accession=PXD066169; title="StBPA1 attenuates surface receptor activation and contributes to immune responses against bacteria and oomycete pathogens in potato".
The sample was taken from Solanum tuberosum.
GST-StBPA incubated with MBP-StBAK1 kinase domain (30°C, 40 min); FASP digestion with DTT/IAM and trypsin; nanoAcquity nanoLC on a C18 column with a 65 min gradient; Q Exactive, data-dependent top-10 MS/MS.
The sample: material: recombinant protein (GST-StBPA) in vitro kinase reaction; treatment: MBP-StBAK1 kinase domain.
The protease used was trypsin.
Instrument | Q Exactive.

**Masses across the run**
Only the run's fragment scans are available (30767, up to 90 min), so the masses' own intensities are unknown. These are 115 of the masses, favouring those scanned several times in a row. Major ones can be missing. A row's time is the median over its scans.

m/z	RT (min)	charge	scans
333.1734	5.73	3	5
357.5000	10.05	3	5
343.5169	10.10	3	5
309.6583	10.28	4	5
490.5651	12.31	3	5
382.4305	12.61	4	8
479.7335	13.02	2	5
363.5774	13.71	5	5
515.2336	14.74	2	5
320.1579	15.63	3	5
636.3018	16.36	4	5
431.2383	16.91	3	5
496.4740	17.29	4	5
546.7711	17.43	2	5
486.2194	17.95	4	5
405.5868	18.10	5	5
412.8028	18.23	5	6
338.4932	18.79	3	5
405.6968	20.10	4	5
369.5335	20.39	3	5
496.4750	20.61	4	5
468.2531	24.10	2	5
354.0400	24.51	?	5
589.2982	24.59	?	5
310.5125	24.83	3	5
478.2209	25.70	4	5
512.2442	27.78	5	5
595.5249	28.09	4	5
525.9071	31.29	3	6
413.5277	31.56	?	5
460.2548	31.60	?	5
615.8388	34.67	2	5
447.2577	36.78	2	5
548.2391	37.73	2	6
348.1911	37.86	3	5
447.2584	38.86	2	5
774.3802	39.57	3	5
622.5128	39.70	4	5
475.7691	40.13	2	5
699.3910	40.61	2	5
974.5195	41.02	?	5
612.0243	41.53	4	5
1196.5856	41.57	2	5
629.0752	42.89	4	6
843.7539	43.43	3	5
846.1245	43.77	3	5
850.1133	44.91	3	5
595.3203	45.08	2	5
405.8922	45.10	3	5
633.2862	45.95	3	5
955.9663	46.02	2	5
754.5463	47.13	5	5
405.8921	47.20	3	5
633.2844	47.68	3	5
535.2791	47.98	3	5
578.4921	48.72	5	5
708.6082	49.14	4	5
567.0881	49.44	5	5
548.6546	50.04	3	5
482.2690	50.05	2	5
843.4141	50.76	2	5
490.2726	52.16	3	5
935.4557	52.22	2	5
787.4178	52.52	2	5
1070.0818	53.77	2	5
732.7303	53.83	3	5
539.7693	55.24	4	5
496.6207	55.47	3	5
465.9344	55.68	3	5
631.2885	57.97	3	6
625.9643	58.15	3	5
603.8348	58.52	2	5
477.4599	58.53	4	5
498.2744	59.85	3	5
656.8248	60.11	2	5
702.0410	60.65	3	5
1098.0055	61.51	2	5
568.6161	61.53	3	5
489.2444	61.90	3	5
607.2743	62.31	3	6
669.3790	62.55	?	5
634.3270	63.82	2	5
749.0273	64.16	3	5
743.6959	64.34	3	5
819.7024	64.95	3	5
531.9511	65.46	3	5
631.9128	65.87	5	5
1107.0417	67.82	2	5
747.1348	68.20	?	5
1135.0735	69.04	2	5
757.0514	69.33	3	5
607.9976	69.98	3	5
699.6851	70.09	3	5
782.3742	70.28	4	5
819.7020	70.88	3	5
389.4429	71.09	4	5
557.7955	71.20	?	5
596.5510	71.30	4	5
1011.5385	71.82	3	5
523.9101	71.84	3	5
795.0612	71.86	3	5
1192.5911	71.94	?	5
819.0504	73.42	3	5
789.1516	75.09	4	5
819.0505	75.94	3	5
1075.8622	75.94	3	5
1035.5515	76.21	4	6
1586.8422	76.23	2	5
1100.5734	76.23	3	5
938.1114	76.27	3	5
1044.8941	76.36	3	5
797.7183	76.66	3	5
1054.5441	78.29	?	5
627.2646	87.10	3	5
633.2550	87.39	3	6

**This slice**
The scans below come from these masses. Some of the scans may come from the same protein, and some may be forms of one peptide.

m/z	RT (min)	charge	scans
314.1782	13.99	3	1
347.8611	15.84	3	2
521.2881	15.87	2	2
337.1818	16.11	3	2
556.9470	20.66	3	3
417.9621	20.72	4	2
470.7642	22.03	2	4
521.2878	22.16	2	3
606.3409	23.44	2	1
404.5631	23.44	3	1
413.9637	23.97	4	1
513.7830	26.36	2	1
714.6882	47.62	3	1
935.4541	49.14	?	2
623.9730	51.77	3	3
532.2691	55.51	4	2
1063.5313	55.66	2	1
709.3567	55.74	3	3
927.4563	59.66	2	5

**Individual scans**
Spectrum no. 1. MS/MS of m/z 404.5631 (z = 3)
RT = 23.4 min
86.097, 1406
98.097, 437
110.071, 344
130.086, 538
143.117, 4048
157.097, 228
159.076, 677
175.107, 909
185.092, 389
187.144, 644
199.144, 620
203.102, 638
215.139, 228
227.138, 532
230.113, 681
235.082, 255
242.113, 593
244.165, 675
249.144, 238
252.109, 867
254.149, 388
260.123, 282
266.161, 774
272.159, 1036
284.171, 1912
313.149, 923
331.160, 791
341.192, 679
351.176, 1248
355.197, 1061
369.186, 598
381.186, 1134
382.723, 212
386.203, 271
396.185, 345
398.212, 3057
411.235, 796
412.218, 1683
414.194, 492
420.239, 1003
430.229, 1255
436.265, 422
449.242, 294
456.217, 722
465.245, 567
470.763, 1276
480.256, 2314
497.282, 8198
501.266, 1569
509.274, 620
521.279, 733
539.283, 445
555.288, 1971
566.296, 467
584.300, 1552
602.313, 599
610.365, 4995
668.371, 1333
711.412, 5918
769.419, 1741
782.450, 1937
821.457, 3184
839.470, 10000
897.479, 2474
Annotated peaks: 284.17: y2+ +HK, 398.21: y3+ +N, 497.28: y4+ +V, 249.14: y4++, 610.37: y5+ +I, 711.41: y6+ +T, 782.45: y7+ +A, 839.47: y8+ +G, 420.24: y8++, 470.76: y9++ +T, 272.16: b2+ +(cam)-IT, 430.23: b4+ +TG, 501.27: b5+ +A, 602.31: b6+ +T, 130.09: y1-NH3+, 266.16: y2-H2O+, 381.19: y3-NH3+, 480.26: y4-NH3+, 382.72: y7-H2O++, 821.46: y8-H2O+, 411.24: y8-H2O++, 254.15: b2-H2O+, 355.20: b3-H2O+, 412.22: b4-H2O+, 584.30: b6-H2O+, 143.12: a1+, 244.17: a2+, 159.08: int. TG, 175.11: int. TT-CO, 185.09: int. TT-H2O, 187.14: int. TI-CO, 203.10: int. TT, 215.14: int. TI, 230.11: int. TGA, 242.11: int. TTG-H2O, 252.11: int. NH, 260.12: int. TTG, 331.16: int. TTGA, 351.18: int. VNH, 86.10: imm. L/I, 110.07: imm. H
Sequences that fit:
* (cam)-ITTGATIVNHK, probability 0.75
Source protein: Nucleic acid binding protein (LOC102601596, M1CKN2), if the peptide is right

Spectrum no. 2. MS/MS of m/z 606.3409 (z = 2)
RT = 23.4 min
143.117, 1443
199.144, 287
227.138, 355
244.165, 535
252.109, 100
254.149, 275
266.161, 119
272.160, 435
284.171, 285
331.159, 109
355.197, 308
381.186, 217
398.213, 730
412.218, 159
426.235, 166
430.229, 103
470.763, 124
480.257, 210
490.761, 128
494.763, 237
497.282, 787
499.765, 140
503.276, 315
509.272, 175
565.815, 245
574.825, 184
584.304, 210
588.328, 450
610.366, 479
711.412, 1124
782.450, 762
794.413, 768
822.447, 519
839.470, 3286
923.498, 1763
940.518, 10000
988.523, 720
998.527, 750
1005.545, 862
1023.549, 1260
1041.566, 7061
Annotated peaks: 284.17: y2+ +HK, 398.21: y3+ +N, 497.28: y4+ +V, 610.37: y5+ +I, 711.41: y6+ +T, 782.45: y7+ +A, 839.47: y8+ +G, 940.52: y9+ +T, 470.76: y9++, 1041.57: y10+ +T, 272.16: b2+ +(cam)-IT, 430.23: b4+ +TG, 266.16: y2-H2O+, 381.19: y3-NH3+, 480.26: y4-NH3+, 822.45: y8-NH3+, 923.50: y9-NH3+, 1023.55: y10-H2O+, 254.15: b2-H2O+, 355.20: b3-H2O+, 412.22: b4-H2O+, 584.30: b6-H2O+, 143.12: a1+, 244.17: a2+, 252.11: int. NH, 331.16: int. TTGA
Sequences that fit:
* (cam)-ITTGATIVNHK, probability 0.80
Source protein: Nucleic acid binding protein (LOC102601596, M1CKN2), if the peptide is right

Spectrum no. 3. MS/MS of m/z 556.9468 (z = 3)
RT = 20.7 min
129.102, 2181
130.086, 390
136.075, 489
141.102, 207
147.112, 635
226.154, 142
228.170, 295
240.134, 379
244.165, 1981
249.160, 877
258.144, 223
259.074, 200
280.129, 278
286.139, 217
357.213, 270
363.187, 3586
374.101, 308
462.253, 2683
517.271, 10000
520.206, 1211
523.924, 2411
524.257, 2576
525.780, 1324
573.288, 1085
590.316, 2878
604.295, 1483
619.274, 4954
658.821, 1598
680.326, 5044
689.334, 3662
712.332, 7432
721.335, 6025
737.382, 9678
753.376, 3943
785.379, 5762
Annotated peaks: 147.11: y1+ +K, 363.19: y3+ +SE, 462.25: y4+ +V, 590.32: y5+ +Q, 737.38: y6+ +F, 525.78: y8++ +QK(cam), 721.34: y11++ +EM(ox)D, 785.38: y12++ +K, 523.92: y12+++, 228.17: b2+ +VK, 357.21: b3+ +E, 619.27: b5+ +M(ox)D, 604.30: b9++, 129.10: y1-H2O+, 130.09: y1-NH3+, 258.14: y2-H2O+, 573.29: y5-NH3+, 517.27: y8-NH3++, 689.33: y11-CH4SO++, 712.33: y11-H2O++, 520.21: int. KEM(ox)D, 524.26: y12+++ isotope
Sequences that fit:
* VKEM(ox)DQK(cam)FQVSEK, probability 0.70
Source protein: Nucleic acid binding protein (LOC102601596, M1CKN2), if the peptide is right

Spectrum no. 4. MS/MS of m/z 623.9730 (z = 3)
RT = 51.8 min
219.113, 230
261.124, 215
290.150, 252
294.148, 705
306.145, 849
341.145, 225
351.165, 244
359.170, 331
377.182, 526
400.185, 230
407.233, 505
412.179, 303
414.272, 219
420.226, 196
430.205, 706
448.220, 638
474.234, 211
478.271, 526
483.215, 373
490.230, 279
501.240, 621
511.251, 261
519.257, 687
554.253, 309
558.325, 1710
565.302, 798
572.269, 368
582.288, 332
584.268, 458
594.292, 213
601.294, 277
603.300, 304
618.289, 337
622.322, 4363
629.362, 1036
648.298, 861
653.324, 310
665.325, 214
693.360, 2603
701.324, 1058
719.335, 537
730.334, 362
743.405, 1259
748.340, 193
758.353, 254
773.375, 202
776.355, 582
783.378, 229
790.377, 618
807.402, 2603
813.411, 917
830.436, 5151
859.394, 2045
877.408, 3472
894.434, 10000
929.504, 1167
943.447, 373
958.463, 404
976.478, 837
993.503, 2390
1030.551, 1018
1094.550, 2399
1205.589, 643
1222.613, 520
Annotated peaks: 294.15: y2+ +M(ox)K, 407.23: y3+ +I, 478.27: y4+ +A, 565.30: y5+ +S, 622.32: y6+ +G, 693.36: y7+ +A, 807.40: y8+ +N, 894.43: y9+ +S, 993.50: y10+ +V, 1094.55: y11+ +T, 1222.61: y12+ +Q, 306.15: b3+ +SAF, 377.18: b4+ +A, 448.22: b5+ +A, 519.26: b6+ +A, 648.30: b7+ +E, 776.36: b8+ +Q, 877.41: b9+ +T, 976.48: b10+ +V, 414.27: y4-CH4SO+, 558.33: y6-CH4SO+, 629.36: y7-CH4SO+, 743.41: y8-CH4SO+, 790.38: y8-NH3+, 830.44: y9-CH4SO+, 929.50: y10-CH4SO+, 1030.55: y11-CH4SO+, 1205.59: y12-NH3+, 603.30: y12-NH3++, 359.17: b4-H2O+, 430.21: b5-H2O+, 501.24: b6-H2O+, 758.35: b8-H2O+, 859.39: b9-H2O+, 958.46: b10-H2O+, 420.23: a5+, 219.11: int. AF, 290.15: int. AFA, 400.19: int. AAEQ
Sequences that fit:
* SAFAAAEQTVSNAGSAIM(ox)K, probability 0.99
Source protein: Nucleic acid binding protein (LOC102601596, M1CKN2)

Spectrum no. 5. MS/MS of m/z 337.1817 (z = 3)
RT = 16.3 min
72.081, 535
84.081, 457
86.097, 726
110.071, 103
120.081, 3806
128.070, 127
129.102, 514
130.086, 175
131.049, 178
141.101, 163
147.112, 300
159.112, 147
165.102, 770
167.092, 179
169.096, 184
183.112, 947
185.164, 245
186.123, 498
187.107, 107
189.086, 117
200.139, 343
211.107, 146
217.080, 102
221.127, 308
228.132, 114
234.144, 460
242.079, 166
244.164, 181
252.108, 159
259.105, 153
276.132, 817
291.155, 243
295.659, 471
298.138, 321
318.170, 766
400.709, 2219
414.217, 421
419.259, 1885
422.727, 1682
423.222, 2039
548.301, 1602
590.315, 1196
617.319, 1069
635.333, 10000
Annotated peaks: 147.11: y1+ +K, 234.14: y2+ +S, 419.26: y3+ +K(cam), 548.30: y4+ +E, 635.33: y5+ +S, 318.17: y5++, 276.13: b2+ +FQ, 129.10: y1-H2O+, 130.09: y1-NH3+, 617.32: y5-H2O+, 422.73: y7-H2O++, 423.22: y7-NH3++, 259.11: b2-NH3+, 159.11: int. VS-CO, 169.10: int. VS-H2O, 187.11: int. VS, 189.09: int. SE-CO, 200.14: int. QV-CO, 217.08: int. SE, 228.13: int. QV, 72.08: imm. V, 84.08: imm. K-NH3, 120.08: imm. F
Sequences that fit:
* FQVSEK(cam)SK, probability 0.75
Source protein: Nucleic acid binding protein (LOC102601596, M1CKN2), if the peptide is right

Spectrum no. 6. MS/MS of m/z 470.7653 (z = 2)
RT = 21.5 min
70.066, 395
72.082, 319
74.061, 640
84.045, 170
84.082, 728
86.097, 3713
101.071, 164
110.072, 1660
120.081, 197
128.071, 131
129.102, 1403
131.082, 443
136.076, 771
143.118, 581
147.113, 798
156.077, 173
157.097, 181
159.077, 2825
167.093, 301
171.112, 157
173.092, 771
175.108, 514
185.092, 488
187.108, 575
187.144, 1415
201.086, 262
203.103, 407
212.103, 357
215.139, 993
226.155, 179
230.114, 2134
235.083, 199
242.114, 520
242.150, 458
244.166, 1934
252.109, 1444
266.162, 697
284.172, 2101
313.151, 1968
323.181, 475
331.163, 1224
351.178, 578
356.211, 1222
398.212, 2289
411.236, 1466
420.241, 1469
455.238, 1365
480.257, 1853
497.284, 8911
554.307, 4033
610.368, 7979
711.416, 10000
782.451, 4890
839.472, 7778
Annotated peaks: 147.11: y1+ +K, 284.17: y2+ +H, 398.21: y3+ +N, 497.28: y4+ +V, 610.37: y5+ +I, 711.42: y6+ +T, 356.21: y6++, 782.45: y7+ +A, 839.47: y8+ +G, 420.24: y8++, 159.08: b2+ +TG, 230.11: b3+ +A, 331.16: b4+ +T, 129.10: y1-H2O+, 266.16: y2-H2O+, 480.26: y4-NH3+, 411.24: y8-H2O++, 212.10: b3-H2O+, 313.15: b4-H2O+, 74.06: a1+, 131.08: a2+, 173.09: int. AT, 187.14: int. TI-CO, 215.14: int. TI, 252.11: int. NH, 351.18: int. VNH, 72.08: imm. V, 84.08: imm. K-NH3, 86.10: imm. L/I, 110.07: imm. H
Sequences that fit:
* TGATIVNHK, probability 0.99
Source protein: Nucleic acid binding protein (LOC102601596, M1CKN2)

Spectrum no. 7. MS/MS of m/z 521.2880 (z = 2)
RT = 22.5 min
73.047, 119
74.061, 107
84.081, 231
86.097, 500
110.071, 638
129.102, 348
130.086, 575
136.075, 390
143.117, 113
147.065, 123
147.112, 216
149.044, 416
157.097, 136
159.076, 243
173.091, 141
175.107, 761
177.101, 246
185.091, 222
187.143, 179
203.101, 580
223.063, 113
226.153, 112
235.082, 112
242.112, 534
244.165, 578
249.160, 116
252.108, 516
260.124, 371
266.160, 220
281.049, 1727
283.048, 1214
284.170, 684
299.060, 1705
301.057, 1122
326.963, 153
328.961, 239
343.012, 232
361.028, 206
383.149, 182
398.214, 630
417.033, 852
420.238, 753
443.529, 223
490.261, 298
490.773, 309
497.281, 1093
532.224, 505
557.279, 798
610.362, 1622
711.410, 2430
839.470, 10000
Compared with scan 6, this peptide measures about 101.05 Da heavier. Recurring here: scan 6's y1+, y2+, y3+, y4+, y5+, y6+, y8+ and y8++. Moved by the same mass: scan 6's b2+ to 260.12 (b3+ here).
Annotated peaks: 147.11: y1+ +K, 284.17: y2+ +H, 398.21: y3+ +N, 497.28: y4+ +V, 610.36: y5+ +I, 711.41: y6+ +T, 839.47: y8+ +GA, 420.24: y8++, 203.10: b2+ +TT, 260.12: b3+ +G, 129.10: y1-H2O+, 130.09: y1-NH3+, 266.16: y2-H2O+, 185.09: b2-H2O+, 242.11: b3-H2O+, 74.06: a1+, 175.11: a2+, 159.08: int. TG, 173.09: int. AT, 252.11: int. NH, 84.08: imm. K-NH3, 86.10: imm. L/I, 110.07: imm. H
Sequences that fit:
* TTGATIVNHK, probability 0.99
Source protein: Nucleic acid binding protein (LOC102601596, M1CKN2)

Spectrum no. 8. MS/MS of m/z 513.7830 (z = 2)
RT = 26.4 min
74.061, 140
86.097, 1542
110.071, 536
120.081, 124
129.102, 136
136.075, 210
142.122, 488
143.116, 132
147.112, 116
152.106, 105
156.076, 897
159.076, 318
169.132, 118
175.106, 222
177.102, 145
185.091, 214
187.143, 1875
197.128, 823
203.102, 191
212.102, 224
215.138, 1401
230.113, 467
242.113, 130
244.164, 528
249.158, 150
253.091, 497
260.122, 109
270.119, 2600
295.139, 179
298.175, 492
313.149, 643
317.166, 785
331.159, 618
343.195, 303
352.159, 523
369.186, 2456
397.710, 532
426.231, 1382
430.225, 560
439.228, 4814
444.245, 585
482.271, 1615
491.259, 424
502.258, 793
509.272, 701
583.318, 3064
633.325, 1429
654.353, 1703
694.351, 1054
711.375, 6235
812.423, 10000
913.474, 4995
Annotated peaks: 156.08: y1+ +H, 270.12: y2+ +N, 369.19: y3+ +V, 482.27: y4+ +I, 583.32: y5+ +T, 654.35: y6+ +A, 711.38: y7+ +G, 812.42: y8+ +T, 913.47: y9+ +T, 215.14: b2+ +IT, 444.25: b5+ +TGA, 253.09: y2-NH3+, 352.16: y3-NH3+, 694.35: y7-NH3+, 397.71: y8-H2O++, 197.13: b2-H2O+, 298.18: b3-H2O+, 426.23: b5-H2O+, 187.14: a2+, 159.08: int. TG, 175.11: int. TT-CO, 185.09: int. TT-H2O, 203.10: int. TT, 212.10: int. TGA-H2O, 230.11: int. TGA, 242.11: int. TTG-H2O, 260.12: int. TTG, 331.16: int. TTGA, 343.20: int. GATI, 74.06: imm. T, 86.10: imm. L/I, 110.07: imm. H
Sequences that fit:
* ITTGATIVNH, probability 0.99
Source protein: Nucleic acid binding protein (LOC102601596, M1CKN2)

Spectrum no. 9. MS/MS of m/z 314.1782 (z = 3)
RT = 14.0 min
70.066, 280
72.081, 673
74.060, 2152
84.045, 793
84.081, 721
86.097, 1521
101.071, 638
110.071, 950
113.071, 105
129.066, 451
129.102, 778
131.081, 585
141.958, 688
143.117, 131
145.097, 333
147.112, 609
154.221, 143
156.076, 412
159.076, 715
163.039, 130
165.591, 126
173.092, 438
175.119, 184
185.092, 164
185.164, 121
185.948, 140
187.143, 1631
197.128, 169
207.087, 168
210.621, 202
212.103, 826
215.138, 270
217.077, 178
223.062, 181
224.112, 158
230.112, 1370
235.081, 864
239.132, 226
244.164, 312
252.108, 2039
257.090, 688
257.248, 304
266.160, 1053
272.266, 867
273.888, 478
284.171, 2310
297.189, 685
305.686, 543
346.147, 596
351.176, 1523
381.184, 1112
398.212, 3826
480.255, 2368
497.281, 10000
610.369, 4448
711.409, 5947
Same neutral mass as scan 6, at another charge, but 8 min earlier. Recurring here: that scan's b2+, b3+, y1+, y2+, y3+, y4+, y5+ and y6+.
Annotated peaks: 147.11: y1+ +K, 74.06: y1++, 284.17: y2+ +H, 398.21: y3+ +N, 497.28: y4+ +V, 610.37: y5+ +I, 305.69: y5++, 711.41: y6+ +T, 159.08: b2+ +TG, 230.11: b3+ +A, 129.10: y1-H2O+, 266.16: y2-H2O+, 381.18: y3-NH3+, 480.26: y4-NH3+, 212.10: b3-H2O+, 131.08: a2+, 101.07: int. GA-CO, 129.07: int. GA, 145.10: int. AT-CO, 173.09: int. AT, 187.14: int. TI-CO, 197.13: int. TI-H2O, 215.14: int. TI, 224.11: int. NH-CO, 252.11: int. NH, 351.18: int. VNH, 72.08: imm. V, 84.08: imm. K-NH3, 86.10: imm. L/I, 110.07: imm. H
Sequences that fit:
* TGATIVNHK, probability 0.99
Source protein: Nucleic acid binding protein (LOC102601596, M1CKN2)

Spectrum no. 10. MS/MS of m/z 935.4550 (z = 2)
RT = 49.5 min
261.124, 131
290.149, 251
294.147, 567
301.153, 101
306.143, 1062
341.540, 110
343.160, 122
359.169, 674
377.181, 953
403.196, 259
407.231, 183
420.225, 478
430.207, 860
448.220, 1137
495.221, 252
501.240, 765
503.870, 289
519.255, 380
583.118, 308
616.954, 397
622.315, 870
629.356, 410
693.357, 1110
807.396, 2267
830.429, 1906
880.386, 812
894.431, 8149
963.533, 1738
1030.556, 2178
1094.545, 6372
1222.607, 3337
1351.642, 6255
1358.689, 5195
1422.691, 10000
The same neutral mass as scan 4, at another charge, but 2 min earlier. Shared peaks include scan 4's y2+, y3+, y6+, y7+, y8+, y9+, y11+ and y12+.
Annotated peaks: 294.15: y2+ +M(ox)K, 407.23: y3+ +I, 622.32: y6+ +GSA, 693.36: y7+ +A, 807.40: y8+ +N, 894.43: y9+ +S, 1094.55: y11+ +TV, 1222.61: y12+ +Q, 1351.64: y13+ +E, 1422.69: y14+ +A, 306.14: b3+ +SAF, 377.18: b4+ +A, 448.22: b5+ +A, 519.26: b6+ +A, 629.36: y7-CH4SO+, 830.43: y9-CH4SO+, 1358.69: y14-CH4SO+, 359.17: b4-H2O+, 430.21: b5-H2O+, 501.24: b6-H2O+, 420.23: a5+, 261.12: int. IM(ox), 290.15: int. AFA, 343.16: int. AAAE
Sequences that fit:
* SAFAAAEQTVSNAGSAIM(ox)K, probability 0.99
Source protein: Nucleic acid binding protein (LOC102601596, M1CKN2)

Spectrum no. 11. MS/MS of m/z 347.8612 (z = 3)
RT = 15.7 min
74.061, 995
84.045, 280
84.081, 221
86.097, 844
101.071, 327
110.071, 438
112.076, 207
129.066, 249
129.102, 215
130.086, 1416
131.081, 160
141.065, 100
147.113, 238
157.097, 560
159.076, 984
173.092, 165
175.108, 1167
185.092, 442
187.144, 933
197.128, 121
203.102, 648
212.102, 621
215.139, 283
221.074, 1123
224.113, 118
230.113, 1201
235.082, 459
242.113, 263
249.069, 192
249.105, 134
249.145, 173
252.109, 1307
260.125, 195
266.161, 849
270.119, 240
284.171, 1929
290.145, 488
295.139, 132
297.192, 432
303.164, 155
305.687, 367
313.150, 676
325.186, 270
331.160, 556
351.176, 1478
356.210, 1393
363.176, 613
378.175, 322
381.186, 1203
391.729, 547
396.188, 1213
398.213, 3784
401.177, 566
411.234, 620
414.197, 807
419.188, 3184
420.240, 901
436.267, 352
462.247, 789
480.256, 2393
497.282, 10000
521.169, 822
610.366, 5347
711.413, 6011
Same neutral mass as scan 7, in a different charge state, but 7 min earlier. The peaks in common include that scan's b3+, y1+, y2+, y3+, y4+, y5+, y6+ and y8++.
Annotated peaks: 147.11: y1+ +K, 74.06: y1++, 284.17: y2+ +H, 398.21: y3+ +N, 497.28: y4+ +V, 249.15: y4++, 610.37: y5+ +I, 305.69: y5++, 711.41: y6+ +T, 356.21: y6++, 391.73: y7++ +A, 420.24: y8++ +G, 203.10: b2+ +TT, 260.13: b3+ +G, 331.16: b4+ +A, 129.10: y1-H2O+, 130.09: y1-NH3+, 266.16: y2-H2O+, 381.19: y3-NH3+, 480.26: y4-NH3+, 411.23: y8-H2O++, 462.25: y9-NH3++, 185.09: b2-H2O+, 242.11: b3-H2O+, 313.15: b4-H2O+, 414.20: b5-H2O+, 175.11: a2+, 303.16: a4+, 101.07: int. GA-CO, 129.07: int. GA, 131.08: int. TG-CO, 141.07: int. TG-H2O, 159.08: int. TG, 173.09: int. AT, 187.14: int. TI-CO, 197.13: int. TI-H2O, 212.10: int. TGA-H2O, 215.14: int. TI, 224.11: int. NH-CO, 230.11: int. TGA, 252.11: int. NH, 351.18: int. VNH, 84.08: imm. K-NH3, 86.10: imm. L/I, 110.07: imm. H
Sequences that fit:
* TTGATIVNHK, probability 0.99
Source protein: Nucleic acid binding protein (LOC102601596, M1CKN2)

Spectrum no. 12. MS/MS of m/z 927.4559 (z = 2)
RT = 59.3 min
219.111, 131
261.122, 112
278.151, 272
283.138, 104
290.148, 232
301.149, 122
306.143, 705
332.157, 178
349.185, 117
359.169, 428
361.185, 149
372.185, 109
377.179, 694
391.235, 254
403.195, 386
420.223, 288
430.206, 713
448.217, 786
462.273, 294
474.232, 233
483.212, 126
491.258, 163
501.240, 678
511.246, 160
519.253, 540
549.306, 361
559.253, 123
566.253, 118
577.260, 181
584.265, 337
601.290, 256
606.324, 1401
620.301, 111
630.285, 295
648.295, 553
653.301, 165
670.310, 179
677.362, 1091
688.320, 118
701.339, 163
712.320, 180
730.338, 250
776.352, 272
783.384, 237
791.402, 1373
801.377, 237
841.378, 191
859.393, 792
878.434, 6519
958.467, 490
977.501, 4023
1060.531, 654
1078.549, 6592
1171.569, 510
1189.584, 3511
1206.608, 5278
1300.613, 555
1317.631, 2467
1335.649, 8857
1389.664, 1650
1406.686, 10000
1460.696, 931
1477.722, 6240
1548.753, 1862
Against scan 10, the neutral mass is about 16.00 Da lighter. The peaks in common include that scan's b3+, b4+, b5+ and b6+. Moved by the same mass: scan 10's y2+ to 278.15, y3+ to 391.24, y6+ to 606.32, y7+ to 677.36, y8+ to 791.40.
Annotated peaks: 278.15: y2+ +MK, 391.24: y3+ +I, 462.27: y4+ +A, 549.31: y5+ +S, 606.32: y6+ +G, 677.36: y7+ +A, 791.40: y8+ +N, 878.43: y9+ +S, 977.50: y10+ +V, 1078.55: y11+ +T, 1206.61: y12+ +Q, 1335.65: y13+ +E, 1406.69: y14+ +A, 1477.72: y15+ +A, 1548.75: y16+ +A, 306.14: b3+ +SAF, 377.18: b4+ +A, 448.22: b5+ +A, 519.25: b6+ +A, 648.30: b7+ +E, 776.35: b8+ +Q, 261.12: y2-NH3+, 1060.53: y11-H2O+, 1189.58: y12-NH3+, 1317.63: y13-H2O+, 1389.66: y14-NH3+, 1460.70: y15-NH3+, 359.17: b4-H2O+, 430.21: b5-H2O+, 501.24: b6-H2O+, 630.29: b7-H2O+, 859.39: b9-H2O+, 349.19: a4+, 420.22: a5+, 491.26: a6+, 620.30: a7+, 219.11: int. AF, 283.14: int. VSN-H2O, 290.15: int. AFA, 301.15: int. VSN, 361.19: int. AFAA, 372.19: int. VSNA
Sequences that fit:
* SAFAAAEQTVSNAGSAIMK, probability 0.99
Source protein: Nucleic acid binding protein (LOC102601596, M1CKN2)

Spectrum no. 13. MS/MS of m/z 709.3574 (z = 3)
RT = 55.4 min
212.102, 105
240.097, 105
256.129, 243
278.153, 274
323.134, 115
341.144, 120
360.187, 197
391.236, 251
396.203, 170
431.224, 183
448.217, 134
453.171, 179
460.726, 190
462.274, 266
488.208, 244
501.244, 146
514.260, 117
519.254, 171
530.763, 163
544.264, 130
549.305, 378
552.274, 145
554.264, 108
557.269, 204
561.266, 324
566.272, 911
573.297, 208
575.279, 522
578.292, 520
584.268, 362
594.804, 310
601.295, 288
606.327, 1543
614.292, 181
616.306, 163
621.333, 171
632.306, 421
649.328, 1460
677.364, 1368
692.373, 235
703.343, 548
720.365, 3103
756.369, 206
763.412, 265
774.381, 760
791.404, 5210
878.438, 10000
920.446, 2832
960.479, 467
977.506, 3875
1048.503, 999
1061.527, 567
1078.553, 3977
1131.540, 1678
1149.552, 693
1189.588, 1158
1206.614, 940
Against scan 12, the neutral mass is about 272.15 Da heavier. Recurring here: scan 12's y4+, y5+, y6+, y7+, y9+, y10+, y11+ and y12+. Shifted by that mass: scan 12's b3+ to 578.29 (b5+ here), b4+ to 649.33 (b6+ here), b5+ to 720.37 (b7+ here), b6+ to 791.40 (b8+ here), b7+ to 920.45 (b9+ here).
Annotated peaks: 278.15: y2+ +MK, 391.24: y3+ +I, 462.27: y4+ +A, 549.31: y5+ +S, 606.33: y6+ +G, 677.36: y7+ +A, 878.44: y9+ +SN, 977.51: y10+ +V, 1078.55: y11+ +T, 1206.61: y12+ +Q, 360.19: b3+ +SK(cam)S, 431.22: b4+ +A, 578.29: b5+ +F, 649.33: b6+ +A, 720.37: b7+ +A, 791.40: b8+ +A, 396.20: b8++, 920.45: b9+ +E, 460.73: b9++, 1048.50: b10+ +Q, 1149.55: b11+ +T, 575.28: b11++, 960.48: y10-NH3+, 1061.53: y11-NH3+, 1189.59: y12-NH3+, 594.80: y12-H2O++, 256.13: b2-NH3+, 561.27: b5-NH3+, 632.31: b6-NH3+, 774.38: b8-NH3+, 1131.54: b11-H2O+, 566.27: b11-H2O++, 616.31: b12-NH3++, 621.33: a6+, 692.37: a7+, 763.41: a8+
Sequences that fit:
* SK(cam)SAFAAAEQTVSNAGSAIMK, probability 0.55
* (cam)-SKSAFAAAEQTVSNAGSAIMK, probability 0.20
Localization is not certain.
Source protein: Nucleic acid binding protein (LOC102601596, M1CKN2), if the peptide is right

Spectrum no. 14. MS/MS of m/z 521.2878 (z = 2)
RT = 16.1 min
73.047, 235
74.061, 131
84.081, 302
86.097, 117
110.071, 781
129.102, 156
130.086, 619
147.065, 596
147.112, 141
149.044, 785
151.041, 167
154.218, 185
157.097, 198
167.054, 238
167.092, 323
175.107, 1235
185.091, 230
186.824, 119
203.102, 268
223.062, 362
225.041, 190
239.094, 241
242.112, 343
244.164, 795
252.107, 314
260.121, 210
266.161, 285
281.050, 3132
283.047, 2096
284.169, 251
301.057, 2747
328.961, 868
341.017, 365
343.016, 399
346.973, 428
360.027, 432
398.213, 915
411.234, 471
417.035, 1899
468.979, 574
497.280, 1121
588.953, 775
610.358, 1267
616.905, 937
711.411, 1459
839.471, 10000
Same precursor as scan 7, but 6 min earlier. The peaks in common include that scan's b3+, y1+, y2+, y3+, y4+, y5+, y6+ and y8+.
Annotated peaks: 147.11: y1+ +K, 284.17: y2+ +H, 398.21: y3+ +N, 497.28: y4+ +V, 610.36: y5+ +I, 711.41: y6+ +T, 839.47: y8+ +GA, 203.10: b2+ +TT, 260.12: b3+ +G, 129.10: y1-H2O+, 130.09: y1-NH3+, 266.16: y2-H2O+, 411.23: y8-H2O++, 185.09: b2-H2O+, 242.11: b3-H2O+, 74.06: a1+, 175.11: a2+, 252.11: int. NH, 84.08: imm. K-NH3, 86.10: imm. L/I, 110.07: imm. H
Sequences that fit:
* TTGATIVNHK, probability 0.99
Source protein: Nucleic acid binding protein (LOC102601596, M1CKN2)

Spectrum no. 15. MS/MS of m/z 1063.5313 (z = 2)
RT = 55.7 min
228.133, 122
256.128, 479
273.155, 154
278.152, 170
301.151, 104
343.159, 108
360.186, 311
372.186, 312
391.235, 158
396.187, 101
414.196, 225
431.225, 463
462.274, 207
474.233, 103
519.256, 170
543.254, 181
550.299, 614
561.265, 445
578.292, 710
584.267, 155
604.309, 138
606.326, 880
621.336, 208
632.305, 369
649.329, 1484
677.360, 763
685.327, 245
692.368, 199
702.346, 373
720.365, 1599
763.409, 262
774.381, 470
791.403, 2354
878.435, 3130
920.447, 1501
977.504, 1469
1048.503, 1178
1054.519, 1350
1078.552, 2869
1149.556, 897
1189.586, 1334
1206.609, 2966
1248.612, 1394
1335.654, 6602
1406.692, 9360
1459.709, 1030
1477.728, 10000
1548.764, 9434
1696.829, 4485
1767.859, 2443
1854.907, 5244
Annotated peaks: 278.15: y2+ +MK, 391.24: y3+ +I, 462.27: y4+ +A, 606.33: y6+ +GS, 677.36: y7+ +A, 878.44: y9+ +SN, 977.50: y10+ +V, 1078.55: y11+ +T, 1206.61: y12+ +Q, 1406.69: y14+ +AE, 1477.73: y15+ +A, 1548.76: y16+ +A, 273.16: b2+ +(cam)-SK, 360.19: b3+ +S, 431.23: b4+ +A, 578.29: b5+ +F, 649.33: b6+ +A, 720.37: b7+ +A, 791.40: b8+ +A, 920.45: b9+ +E, 1048.50: b10+ +Q, 1149.56: b11+ +T, 1248.61: b12+ +V, 1335.65: b13+ +S, 1189.59: y12-NH3+, 1459.71: y15-H2O+, 256.13: b2-NH3+, 343.16: b3-NH3+, 414.20: b4-NH3+, 561.27: b5-NH3+, 632.31: b6-NH3+, 774.38: b8-NH3+, 550.30: a5+, 621.34: a6+, 692.37: a7+, 763.41: a8+, 1054.52: parent-H2O++, 301.15: int. VSN, 372.19: int. VSNA
Sequences that fit:
* (cam)-SKSAFAAAEQTVSNAGSAIMK, probability 0.40
* SK(cam)SAFAAAEQTVSNAGSAIMK, probability 0.30
Localization is not certain.
Source protein: Nucleic acid binding protein (LOC102601596, M1CKN2), if the peptide is right

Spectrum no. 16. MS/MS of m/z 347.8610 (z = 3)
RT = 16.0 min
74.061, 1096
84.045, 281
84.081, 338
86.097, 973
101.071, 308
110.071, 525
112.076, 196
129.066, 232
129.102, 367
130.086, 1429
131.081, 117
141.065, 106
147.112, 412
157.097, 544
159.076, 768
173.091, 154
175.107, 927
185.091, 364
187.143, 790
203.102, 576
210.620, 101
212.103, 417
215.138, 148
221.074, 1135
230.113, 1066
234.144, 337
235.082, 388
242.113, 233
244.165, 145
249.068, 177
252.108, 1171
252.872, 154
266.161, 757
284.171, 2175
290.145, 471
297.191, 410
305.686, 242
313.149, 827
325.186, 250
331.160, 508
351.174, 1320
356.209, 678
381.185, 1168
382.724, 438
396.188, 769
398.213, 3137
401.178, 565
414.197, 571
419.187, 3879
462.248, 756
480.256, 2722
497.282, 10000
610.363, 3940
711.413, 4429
The same neutral mass as scan 14, in a different charge state and at about the same time. Recurring here: that scan's b2+, y1+, y2+, y3+, y4+, y5+ and y6+.
Annotated peaks: 147.11: y1+ +K, 74.06: y1++, 284.17: y2+ +H, 398.21: y3+ +N, 497.28: y4+ +V, 610.36: y5+ +I, 305.69: y5++, 711.41: y6+ +T, 356.21: y6++, 203.10: b2+ +TT, 331.16: b4+ +GA, 129.10: y1-H2O+, 130.09: y1-NH3+, 266.16: y2-H2O+, 381.19: y3-NH3+, 480.26: y4-NH3+, 382.72: y7-H2O++, 462.25: y9-NH3++, 185.09: b2-H2O+, 242.11: b3-H2O+, 313.15: b4-H2O+, 414.20: b5-H2O+, 175.11: a2+, 101.07: int. GA-CO, 129.07: int. GA, 131.08: int. TG-CO, 141.07: int. TG-H2O, 159.08: int. TG, 173.09: int. AT, 187.14: int. TI-CO, 212.10: int. TGA-H2O, 215.14: int. TI, 230.11: int. TGA, 252.11: int. NH, 351.17: int. VNH, 84.08: imm. K-NH3, 86.10: imm. L/I, 110.07: imm. H
Sequences that fit:
* TTGATIVNHK, probability 0.99
Source protein: Nucleic acid binding protein (LOC102601596, M1CKN2)

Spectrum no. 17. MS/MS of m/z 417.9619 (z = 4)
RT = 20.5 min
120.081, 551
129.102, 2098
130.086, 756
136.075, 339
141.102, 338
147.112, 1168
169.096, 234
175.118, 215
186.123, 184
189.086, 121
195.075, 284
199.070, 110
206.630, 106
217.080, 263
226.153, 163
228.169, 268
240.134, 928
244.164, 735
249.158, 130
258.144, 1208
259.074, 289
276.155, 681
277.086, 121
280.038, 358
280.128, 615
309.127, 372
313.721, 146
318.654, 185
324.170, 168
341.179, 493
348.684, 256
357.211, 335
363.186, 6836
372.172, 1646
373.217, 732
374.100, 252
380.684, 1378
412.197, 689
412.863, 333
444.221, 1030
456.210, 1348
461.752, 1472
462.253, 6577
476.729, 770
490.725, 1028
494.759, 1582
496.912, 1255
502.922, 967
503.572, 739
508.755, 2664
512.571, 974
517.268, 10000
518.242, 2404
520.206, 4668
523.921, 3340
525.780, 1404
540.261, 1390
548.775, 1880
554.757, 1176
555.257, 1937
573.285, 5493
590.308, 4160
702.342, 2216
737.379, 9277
Annotated peaks: 147.11: y1+ +K, 276.16: y2+ +E, 363.19: y3+ +S, 462.25: y4+ +V, 590.31: y5+ +Q, 737.38: y6+ +F, 461.75: y7++ +K(cam), 525.78: y8++ +Q, 523.92: y12+++, 228.17: b2+ +VK, 357.21: b3+ +E, 540.26: b8++, 129.10: y1-H2O+, 130.09: y1-NH3+, 258.14: y2-H2O+, 573.29: y5-NH3+, 517.27: y8-NH3++, 189.09: int. SE-CO, 199.07: int. SE-H2O, 217.08: int. SE, 259.07: int. EM(ox)-H2O, 277.09: int. EM(ox), 520.21: int. KEM(ox)D, 120.08: imm. F
Sequences that fit:
* VKEM(ox)DQK(cam)FQVSEK, probability 0.90
Source protein: Nucleic acid binding protein (LOC102601596, M1CKN2)

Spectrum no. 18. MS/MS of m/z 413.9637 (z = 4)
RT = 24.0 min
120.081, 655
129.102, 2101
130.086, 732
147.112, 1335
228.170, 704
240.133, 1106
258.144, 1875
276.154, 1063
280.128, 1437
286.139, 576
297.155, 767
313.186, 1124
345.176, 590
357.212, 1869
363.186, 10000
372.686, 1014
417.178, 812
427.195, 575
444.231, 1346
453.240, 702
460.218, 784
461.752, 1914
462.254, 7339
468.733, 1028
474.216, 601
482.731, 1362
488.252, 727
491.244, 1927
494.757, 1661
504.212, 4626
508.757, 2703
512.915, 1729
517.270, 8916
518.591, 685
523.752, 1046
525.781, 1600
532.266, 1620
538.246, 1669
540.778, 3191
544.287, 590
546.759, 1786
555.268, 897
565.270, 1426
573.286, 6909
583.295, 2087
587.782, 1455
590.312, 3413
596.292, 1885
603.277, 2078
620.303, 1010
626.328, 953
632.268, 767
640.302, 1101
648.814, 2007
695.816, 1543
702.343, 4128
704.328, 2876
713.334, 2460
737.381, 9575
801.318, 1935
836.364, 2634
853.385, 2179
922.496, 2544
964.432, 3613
Against scan 17, the neutral mass is about 15.99 Da lighter. Recurring here: scan 17's y1+, y2+, y3+, y4+, y5+, y6+, y7++ and y8++. Shifted by that mass, divided by the ion's charge: scan 17's b8++ to 532.27, y12+++ to 518.59.
Annotated peaks: 147.11: y1+ +K, 276.15: y2+ +E, 363.19: y3+ +S, 462.25: y4+ +V, 590.31: y5+ +Q, 737.38: y6+ +F, 922.50: y7+ +K(cam), 461.75: y7++, 525.78: y8++ +Q, 583.30: y9++ +D, 648.81: y10++ +M, 713.33: y11++ +E, 518.59: y12+++ +K, 228.17: b2+ +VK, 357.21: b3+ +E, 488.25: b4+ +M, 603.28: b5+ +D, 532.27: b8++ +QK(cam)F, 596.29: b9++ +Q, 129.10: y1-H2O+, 130.09: y1-NH3+, 258.14: y2-H2O+, 345.18: y3-H2O+, 573.29: y5-NH3+, 453.24: y7-NH3++, 517.27: y8-NH3++, 640.30: y10-NH3++, 704.33: y11-H2O++, 523.75: b8-NH3++, 587.78: b9-NH3++, 504.21: int. KEMD, 120.08: imm. F
Sequences that fit:
* VKEMDQK(cam)FQVSEK, probability 0.90
Source protein: Nucleic acid binding protein (LOC102601596, M1CKN2)

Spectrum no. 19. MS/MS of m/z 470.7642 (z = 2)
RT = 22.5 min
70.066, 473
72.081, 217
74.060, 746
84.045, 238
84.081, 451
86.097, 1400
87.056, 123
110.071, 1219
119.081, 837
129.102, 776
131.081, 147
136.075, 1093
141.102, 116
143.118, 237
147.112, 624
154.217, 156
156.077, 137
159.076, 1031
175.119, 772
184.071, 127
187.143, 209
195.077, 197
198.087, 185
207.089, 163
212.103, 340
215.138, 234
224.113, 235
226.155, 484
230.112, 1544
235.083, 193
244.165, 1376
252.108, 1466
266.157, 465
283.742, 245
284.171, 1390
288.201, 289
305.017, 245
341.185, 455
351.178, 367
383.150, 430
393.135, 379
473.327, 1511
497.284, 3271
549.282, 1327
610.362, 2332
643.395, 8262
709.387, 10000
Same neutral mass as scan 9, at another charge, but 9 min later. The peaks in common include that scan's b2+, b3+, y1+, y2+, y4+ and y5+.
Annotated peaks: 147.11: y1+ +K, 284.17: y2+ +H, 497.28: y4+ +VN, 610.36: y5+ +I, 159.08: b2+ +TG, 230.11: b3+ +A, 129.10: y1-H2O+, 212.10: b3-H2O+, 74.06: a1+, 131.08: a2+, 351.18: int. VNH, 72.08: imm. V, 84.08: imm. K-NH3, 86.10: imm. L/I, 87.06: imm. N, 110.07: imm. H
Sequences that fit:
* TGATIVNHK, probability 0.99
Source protein: Nucleic acid binding protein (LOC102601596, M1CKN2)

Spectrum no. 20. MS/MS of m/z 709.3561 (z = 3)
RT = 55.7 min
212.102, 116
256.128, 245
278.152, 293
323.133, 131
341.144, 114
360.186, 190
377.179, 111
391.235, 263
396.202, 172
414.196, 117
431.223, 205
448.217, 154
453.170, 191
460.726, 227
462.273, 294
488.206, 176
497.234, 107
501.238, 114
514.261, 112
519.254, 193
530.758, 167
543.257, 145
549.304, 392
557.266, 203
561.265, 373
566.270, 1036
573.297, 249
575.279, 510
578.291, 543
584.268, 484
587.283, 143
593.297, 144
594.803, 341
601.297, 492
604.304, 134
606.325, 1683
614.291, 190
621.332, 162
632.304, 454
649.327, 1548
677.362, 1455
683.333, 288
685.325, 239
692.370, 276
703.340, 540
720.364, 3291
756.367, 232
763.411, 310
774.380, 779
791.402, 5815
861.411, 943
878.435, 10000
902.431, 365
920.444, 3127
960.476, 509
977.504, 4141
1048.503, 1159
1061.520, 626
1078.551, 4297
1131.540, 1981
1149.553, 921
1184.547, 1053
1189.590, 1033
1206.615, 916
Annotated peaks: 278.15: y2+ +MK, 391.24: y3+ +I, 462.27: y4+ +A, 549.30: y5+ +S, 606.33: y6+ +G, 677.36: y7+ +A, 878.44: y9+ +SN, 977.50: y10+ +V, 1078.55: y11+ +T, 1206.62: y12+ +Q, 360.19: b3+ +SK(cam)S, 431.22: b4+ +A, 578.29: b5+ +F, 649.33: b6+ +A, 720.36: b7+ +A, 791.40: b8+ +A, 396.20: b8++, 920.44: b9+ +E, 460.73: b9++, 1048.50: b10+ +Q, 1149.55: b11+ +T, 575.28: b11++, 861.41: y9-NH3+, 960.48: y10-NH3+, 1061.52: y11-NH3+, 1189.59: y12-NH3+, 594.80: y12-H2O++, 256.13: b2-NH3+, 414.20: b4-NH3+, 561.27: b5-NH3+, 632.30: b6-NH3+, 774.38: b8-NH3+, 902.43: b9-H2O+, 1131.54: b11-H2O+, 566.27: b11-H2O++, 621.33: a6+, 692.37: a7+, 763.41: a8+, 377.18: int. SAFA
Sequences that fit:
* SK(cam)SAFAAAEQTVSNAGSAIMK, probability 0.50
* (cam)-SKSAFAAAEQTVSNAGSAIMK, probability 0.25
Localization is not certain.
Source protein: Nucleic acid binding protein (LOC102601596, M1CKN2), if the peptide is right

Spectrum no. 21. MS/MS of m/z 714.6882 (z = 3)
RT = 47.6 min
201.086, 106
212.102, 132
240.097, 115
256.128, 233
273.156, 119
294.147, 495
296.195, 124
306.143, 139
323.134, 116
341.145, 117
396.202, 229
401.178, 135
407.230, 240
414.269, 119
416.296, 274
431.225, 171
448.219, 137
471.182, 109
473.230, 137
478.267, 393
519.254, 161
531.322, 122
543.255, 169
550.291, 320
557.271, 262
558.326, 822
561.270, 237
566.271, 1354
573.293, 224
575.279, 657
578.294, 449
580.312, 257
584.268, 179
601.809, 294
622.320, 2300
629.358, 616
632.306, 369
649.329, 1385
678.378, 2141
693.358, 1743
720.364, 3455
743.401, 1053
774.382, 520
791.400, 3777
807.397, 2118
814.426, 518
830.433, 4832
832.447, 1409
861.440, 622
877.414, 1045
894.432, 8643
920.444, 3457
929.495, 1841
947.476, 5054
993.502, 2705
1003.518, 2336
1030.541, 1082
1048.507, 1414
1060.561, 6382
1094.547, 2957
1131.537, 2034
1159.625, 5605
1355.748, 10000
Relative to scan 4, this peptide measures about 272.15 Da heavier. The peaks in common include scan 4's y3+, y4+, y6+, y7+, y8+, y9+, y10+ and y11+. Moved by the same mass: that scan's b3+ to 578.29 (b5+ here), b4+ to 649.33 (b6+ here), b5+ to 720.36 (b7+ here), b6+ to 791.40 (b8+ here), b7+ to 920.44 (b9+ here).
Annotated peaks: 294.15: y2+ +M(ox)K, 407.23: y3+ +I, 478.27: y4+ +A, 622.32: y6+ +GS, 693.36: y7+ +A, 807.40: y8+ +N, 894.43: y9+ +S, 993.50: y10+ +V, 1094.55: y11+ +T, 273.16: b2+ +SK(cam), 431.23: b4+ +SA, 578.29: b5+ +F, 649.33: b6+ +A, 720.36: b7+ +A, 791.40: b8+ +A, 396.20: b8++, 920.44: b9+ +E, 1048.51: b10+ +Q, 575.28: b11++ +T, 414.27: y4-CH4SO+, 558.33: y6-CH4SO+, 629.36: y7-CH4SO+, 743.40: y8-CH4SO+, 830.43: y9-CH4SO+, 877.41: y9-NH3+, 929.50: y10-CH4SO+, 256.13: b2-NH3+, 561.27: b5-NH3+, 632.31: b6-NH3+, 774.38: b8-NH3+, 1131.54: b11-H2O+, 566.27: b11-H2O++, 201.09: int. AE, 306.14: int. SAF
Sequences that fit:
* SK(cam)SAFAAAEQTVSNAGSAIM(ox)K, probability 0.60
* (cam)-SKSAFAAAEQTVSNAGSAIM(ox)K, probability 0.10
Localization is not certain.
Source protein: Nucleic acid binding protein (LOC102601596, M1CKN2), if the peptide is right

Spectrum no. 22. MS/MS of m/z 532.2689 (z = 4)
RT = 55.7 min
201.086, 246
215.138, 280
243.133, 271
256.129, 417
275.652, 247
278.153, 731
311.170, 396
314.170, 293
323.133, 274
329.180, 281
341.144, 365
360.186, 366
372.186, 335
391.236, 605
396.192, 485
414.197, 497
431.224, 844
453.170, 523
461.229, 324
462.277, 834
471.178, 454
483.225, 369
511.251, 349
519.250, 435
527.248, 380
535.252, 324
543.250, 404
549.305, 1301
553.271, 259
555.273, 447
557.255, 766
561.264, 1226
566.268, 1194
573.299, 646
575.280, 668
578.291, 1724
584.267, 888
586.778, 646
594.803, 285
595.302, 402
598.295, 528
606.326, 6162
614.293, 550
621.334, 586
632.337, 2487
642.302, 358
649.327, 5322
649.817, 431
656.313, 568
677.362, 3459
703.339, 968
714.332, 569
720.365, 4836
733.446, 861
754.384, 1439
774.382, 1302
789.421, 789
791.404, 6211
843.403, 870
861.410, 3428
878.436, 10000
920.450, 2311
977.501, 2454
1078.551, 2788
Annotated peaks: 278.15: y2+ +MK, 391.24: y3+ +I, 462.28: y4+ +A, 549.31: y5+ +S, 606.33: y6+ +G, 677.36: y7+ +A, 878.44: y9+ +SN, 977.50: y10+ +V, 1078.55: y11+ +T, 360.19: b3+ +(cam)-SKS, 431.22: b4+ +A, 578.29: b5+ +F, 649.33: b6+ +A, 720.37: b7+ +A, 791.40: b8+ +A, 920.45: b9+ +E, 575.28: b11++ +QT, 861.41: y9-NH3+, 594.80: y12-H2O++, 595.30: y12-NH3++, 256.13: b2-NH3+, 414.20: b4-NH3+, 561.26: b5-NH3+, 703.34: b7-NH3+, 774.38: b8-NH3+, 566.27: b11-H2O++, 621.33: a6+, 201.09: int. AE, 311.17: int. QTV-H2O, 329.18: int. QTV, 372.19: int. VSNA
Sequences that fit:
* (cam)-SKSAFAAAEQTVSNAGSAIMK, probability 0.45
* SK(cam)SAFAAAEQTVSNAGSAIMK, probability 0.30
Localization is not certain.
Source protein: Nucleic acid binding protein (LOC102601596, M1CKN2), if the peptide is right

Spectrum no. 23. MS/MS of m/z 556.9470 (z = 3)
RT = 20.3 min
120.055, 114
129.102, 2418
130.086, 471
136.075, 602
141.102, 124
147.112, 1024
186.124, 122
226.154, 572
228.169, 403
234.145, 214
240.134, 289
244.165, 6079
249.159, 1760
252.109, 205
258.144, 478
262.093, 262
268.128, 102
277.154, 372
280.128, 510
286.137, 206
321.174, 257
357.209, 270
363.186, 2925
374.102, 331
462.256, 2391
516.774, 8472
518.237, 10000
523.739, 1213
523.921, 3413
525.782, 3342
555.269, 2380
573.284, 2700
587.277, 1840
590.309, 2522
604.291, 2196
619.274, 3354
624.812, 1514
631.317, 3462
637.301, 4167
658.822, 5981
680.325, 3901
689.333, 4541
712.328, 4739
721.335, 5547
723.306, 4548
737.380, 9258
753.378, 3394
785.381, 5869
The same neutral mass as scan 17, at another charge and at about the same time. Recurring here: that scan's b3+, y1+, y3+, y4+, y5+, y6+, y8++ and y12+++.
Annotated peaks: 147.11: y1+ +K, 363.19: y3+ +SE, 462.26: y4+ +V, 590.31: y5+ +Q, 737.38: y6+ +F, 525.78: y8++ +QK(cam), 721.34: y11++ +EM(ox)D, 785.38: y12++ +K, 523.92: y12+++, 228.17: b2+ +VK, 357.21: b3+ +E, 619.27: b5+ +M(ox)D, 604.29: b9++, 129.10: y1-H2O+, 130.09: y1-NH3+, 258.14: y2-H2O+, 573.28: y5-NH3+, 516.77: y8-H2O++, 689.33: y11-CH4SO++, 712.33: y11-H2O++, 753.38: y12-CH4SO++
Sequences that fit:
* VKEM(ox)DQK(cam)FQVSEK, probability 0.75
Source protein: Nucleic acid binding protein (LOC102601596, M1CKN2), if the peptide is right

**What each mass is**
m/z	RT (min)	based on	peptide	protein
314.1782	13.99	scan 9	TGATIVNHK	Nucleic acid binding protein (M1CKN2)
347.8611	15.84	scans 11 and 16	TTGATIVNHK	Nucleic acid binding protein (M1CKN2)
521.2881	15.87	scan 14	TTGATIVNHK	Nucleic acid binding protein (M1CKN2)
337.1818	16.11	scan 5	FQVSEK(cam)SK (uncertain)	Nucleic acid binding protein (M1CKN2), if the peptide is right
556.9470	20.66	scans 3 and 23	VKEM(ox)DQK(cam)FQVSEK (uncertain)	Nucleic acid binding protein (M1CKN2), if the peptide is right
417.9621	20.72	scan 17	VKEM(ox)DQK(cam)FQVSEK	Nucleic acid binding protein (M1CKN2)
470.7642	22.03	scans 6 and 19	TGATIVNHK	Nucleic acid binding protein (M1CKN2)
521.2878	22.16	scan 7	TTGATIVNHK	Nucleic acid binding protein (M1CKN2)
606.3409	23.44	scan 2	(cam)-ITTGATIVNHK (uncertain)	Nucleic acid binding protein (M1CKN2), if the peptide is right
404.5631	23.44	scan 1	(cam)-ITTGATIVNHK (uncertain)	Nucleic acid binding protein (M1CKN2), if the peptide is right
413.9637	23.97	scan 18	VKEMDQK(cam)FQVSEK	Nucleic acid binding protein (M1CKN2)
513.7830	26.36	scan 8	ITTGATIVNH	Nucleic acid binding protein (M1CKN2)
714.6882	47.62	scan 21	SK(cam)SAFAAAEQTVSNAGSAIM(ox)K (uncertain)	Nucleic acid binding protein (M1CKN2), if the peptide is right
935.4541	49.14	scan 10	SAFAAAEQTVSNAGSAIM(ox)K	Nucleic acid binding protein (M1CKN2)
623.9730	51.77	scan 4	SAFAAAEQTVSNAGSAIM(ox)K	Nucleic acid binding protein (M1CKN2)
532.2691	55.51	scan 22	(cam)-SKSAFAAAEQTVSNAGSAIMK (only a guess)	Nucleic acid binding protein (M1CKN2), if the peptide is right
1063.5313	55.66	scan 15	(cam)-SKSAFAAAEQTVSNAGSAIMK (only a guess)	Nucleic acid binding protein (M1CKN2), if the peptide is right
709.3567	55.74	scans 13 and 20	SK(cam)SAFAAAEQTVSNAGSAIMK (uncertain)	Nucleic acid binding protein (M1CKN2), if the peptide is right
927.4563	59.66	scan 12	SAFAAAEQTVSNAGSAIMK	Nucleic acid binding protein (M1CKN2)

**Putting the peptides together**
- Scans 4, 6, 7, 8, 9, 10, 11, 12, 14, 16, 17, 18 and 19: 5 peptides of Nucleic acid binding protein (LOC102601596, M1CKN2). These scans cover residues 159-182 and 185-203 of its 340 residues. Scans 1, 2, 3, 5, 13, 15, 20, 21, 22 and 23 may belong here too.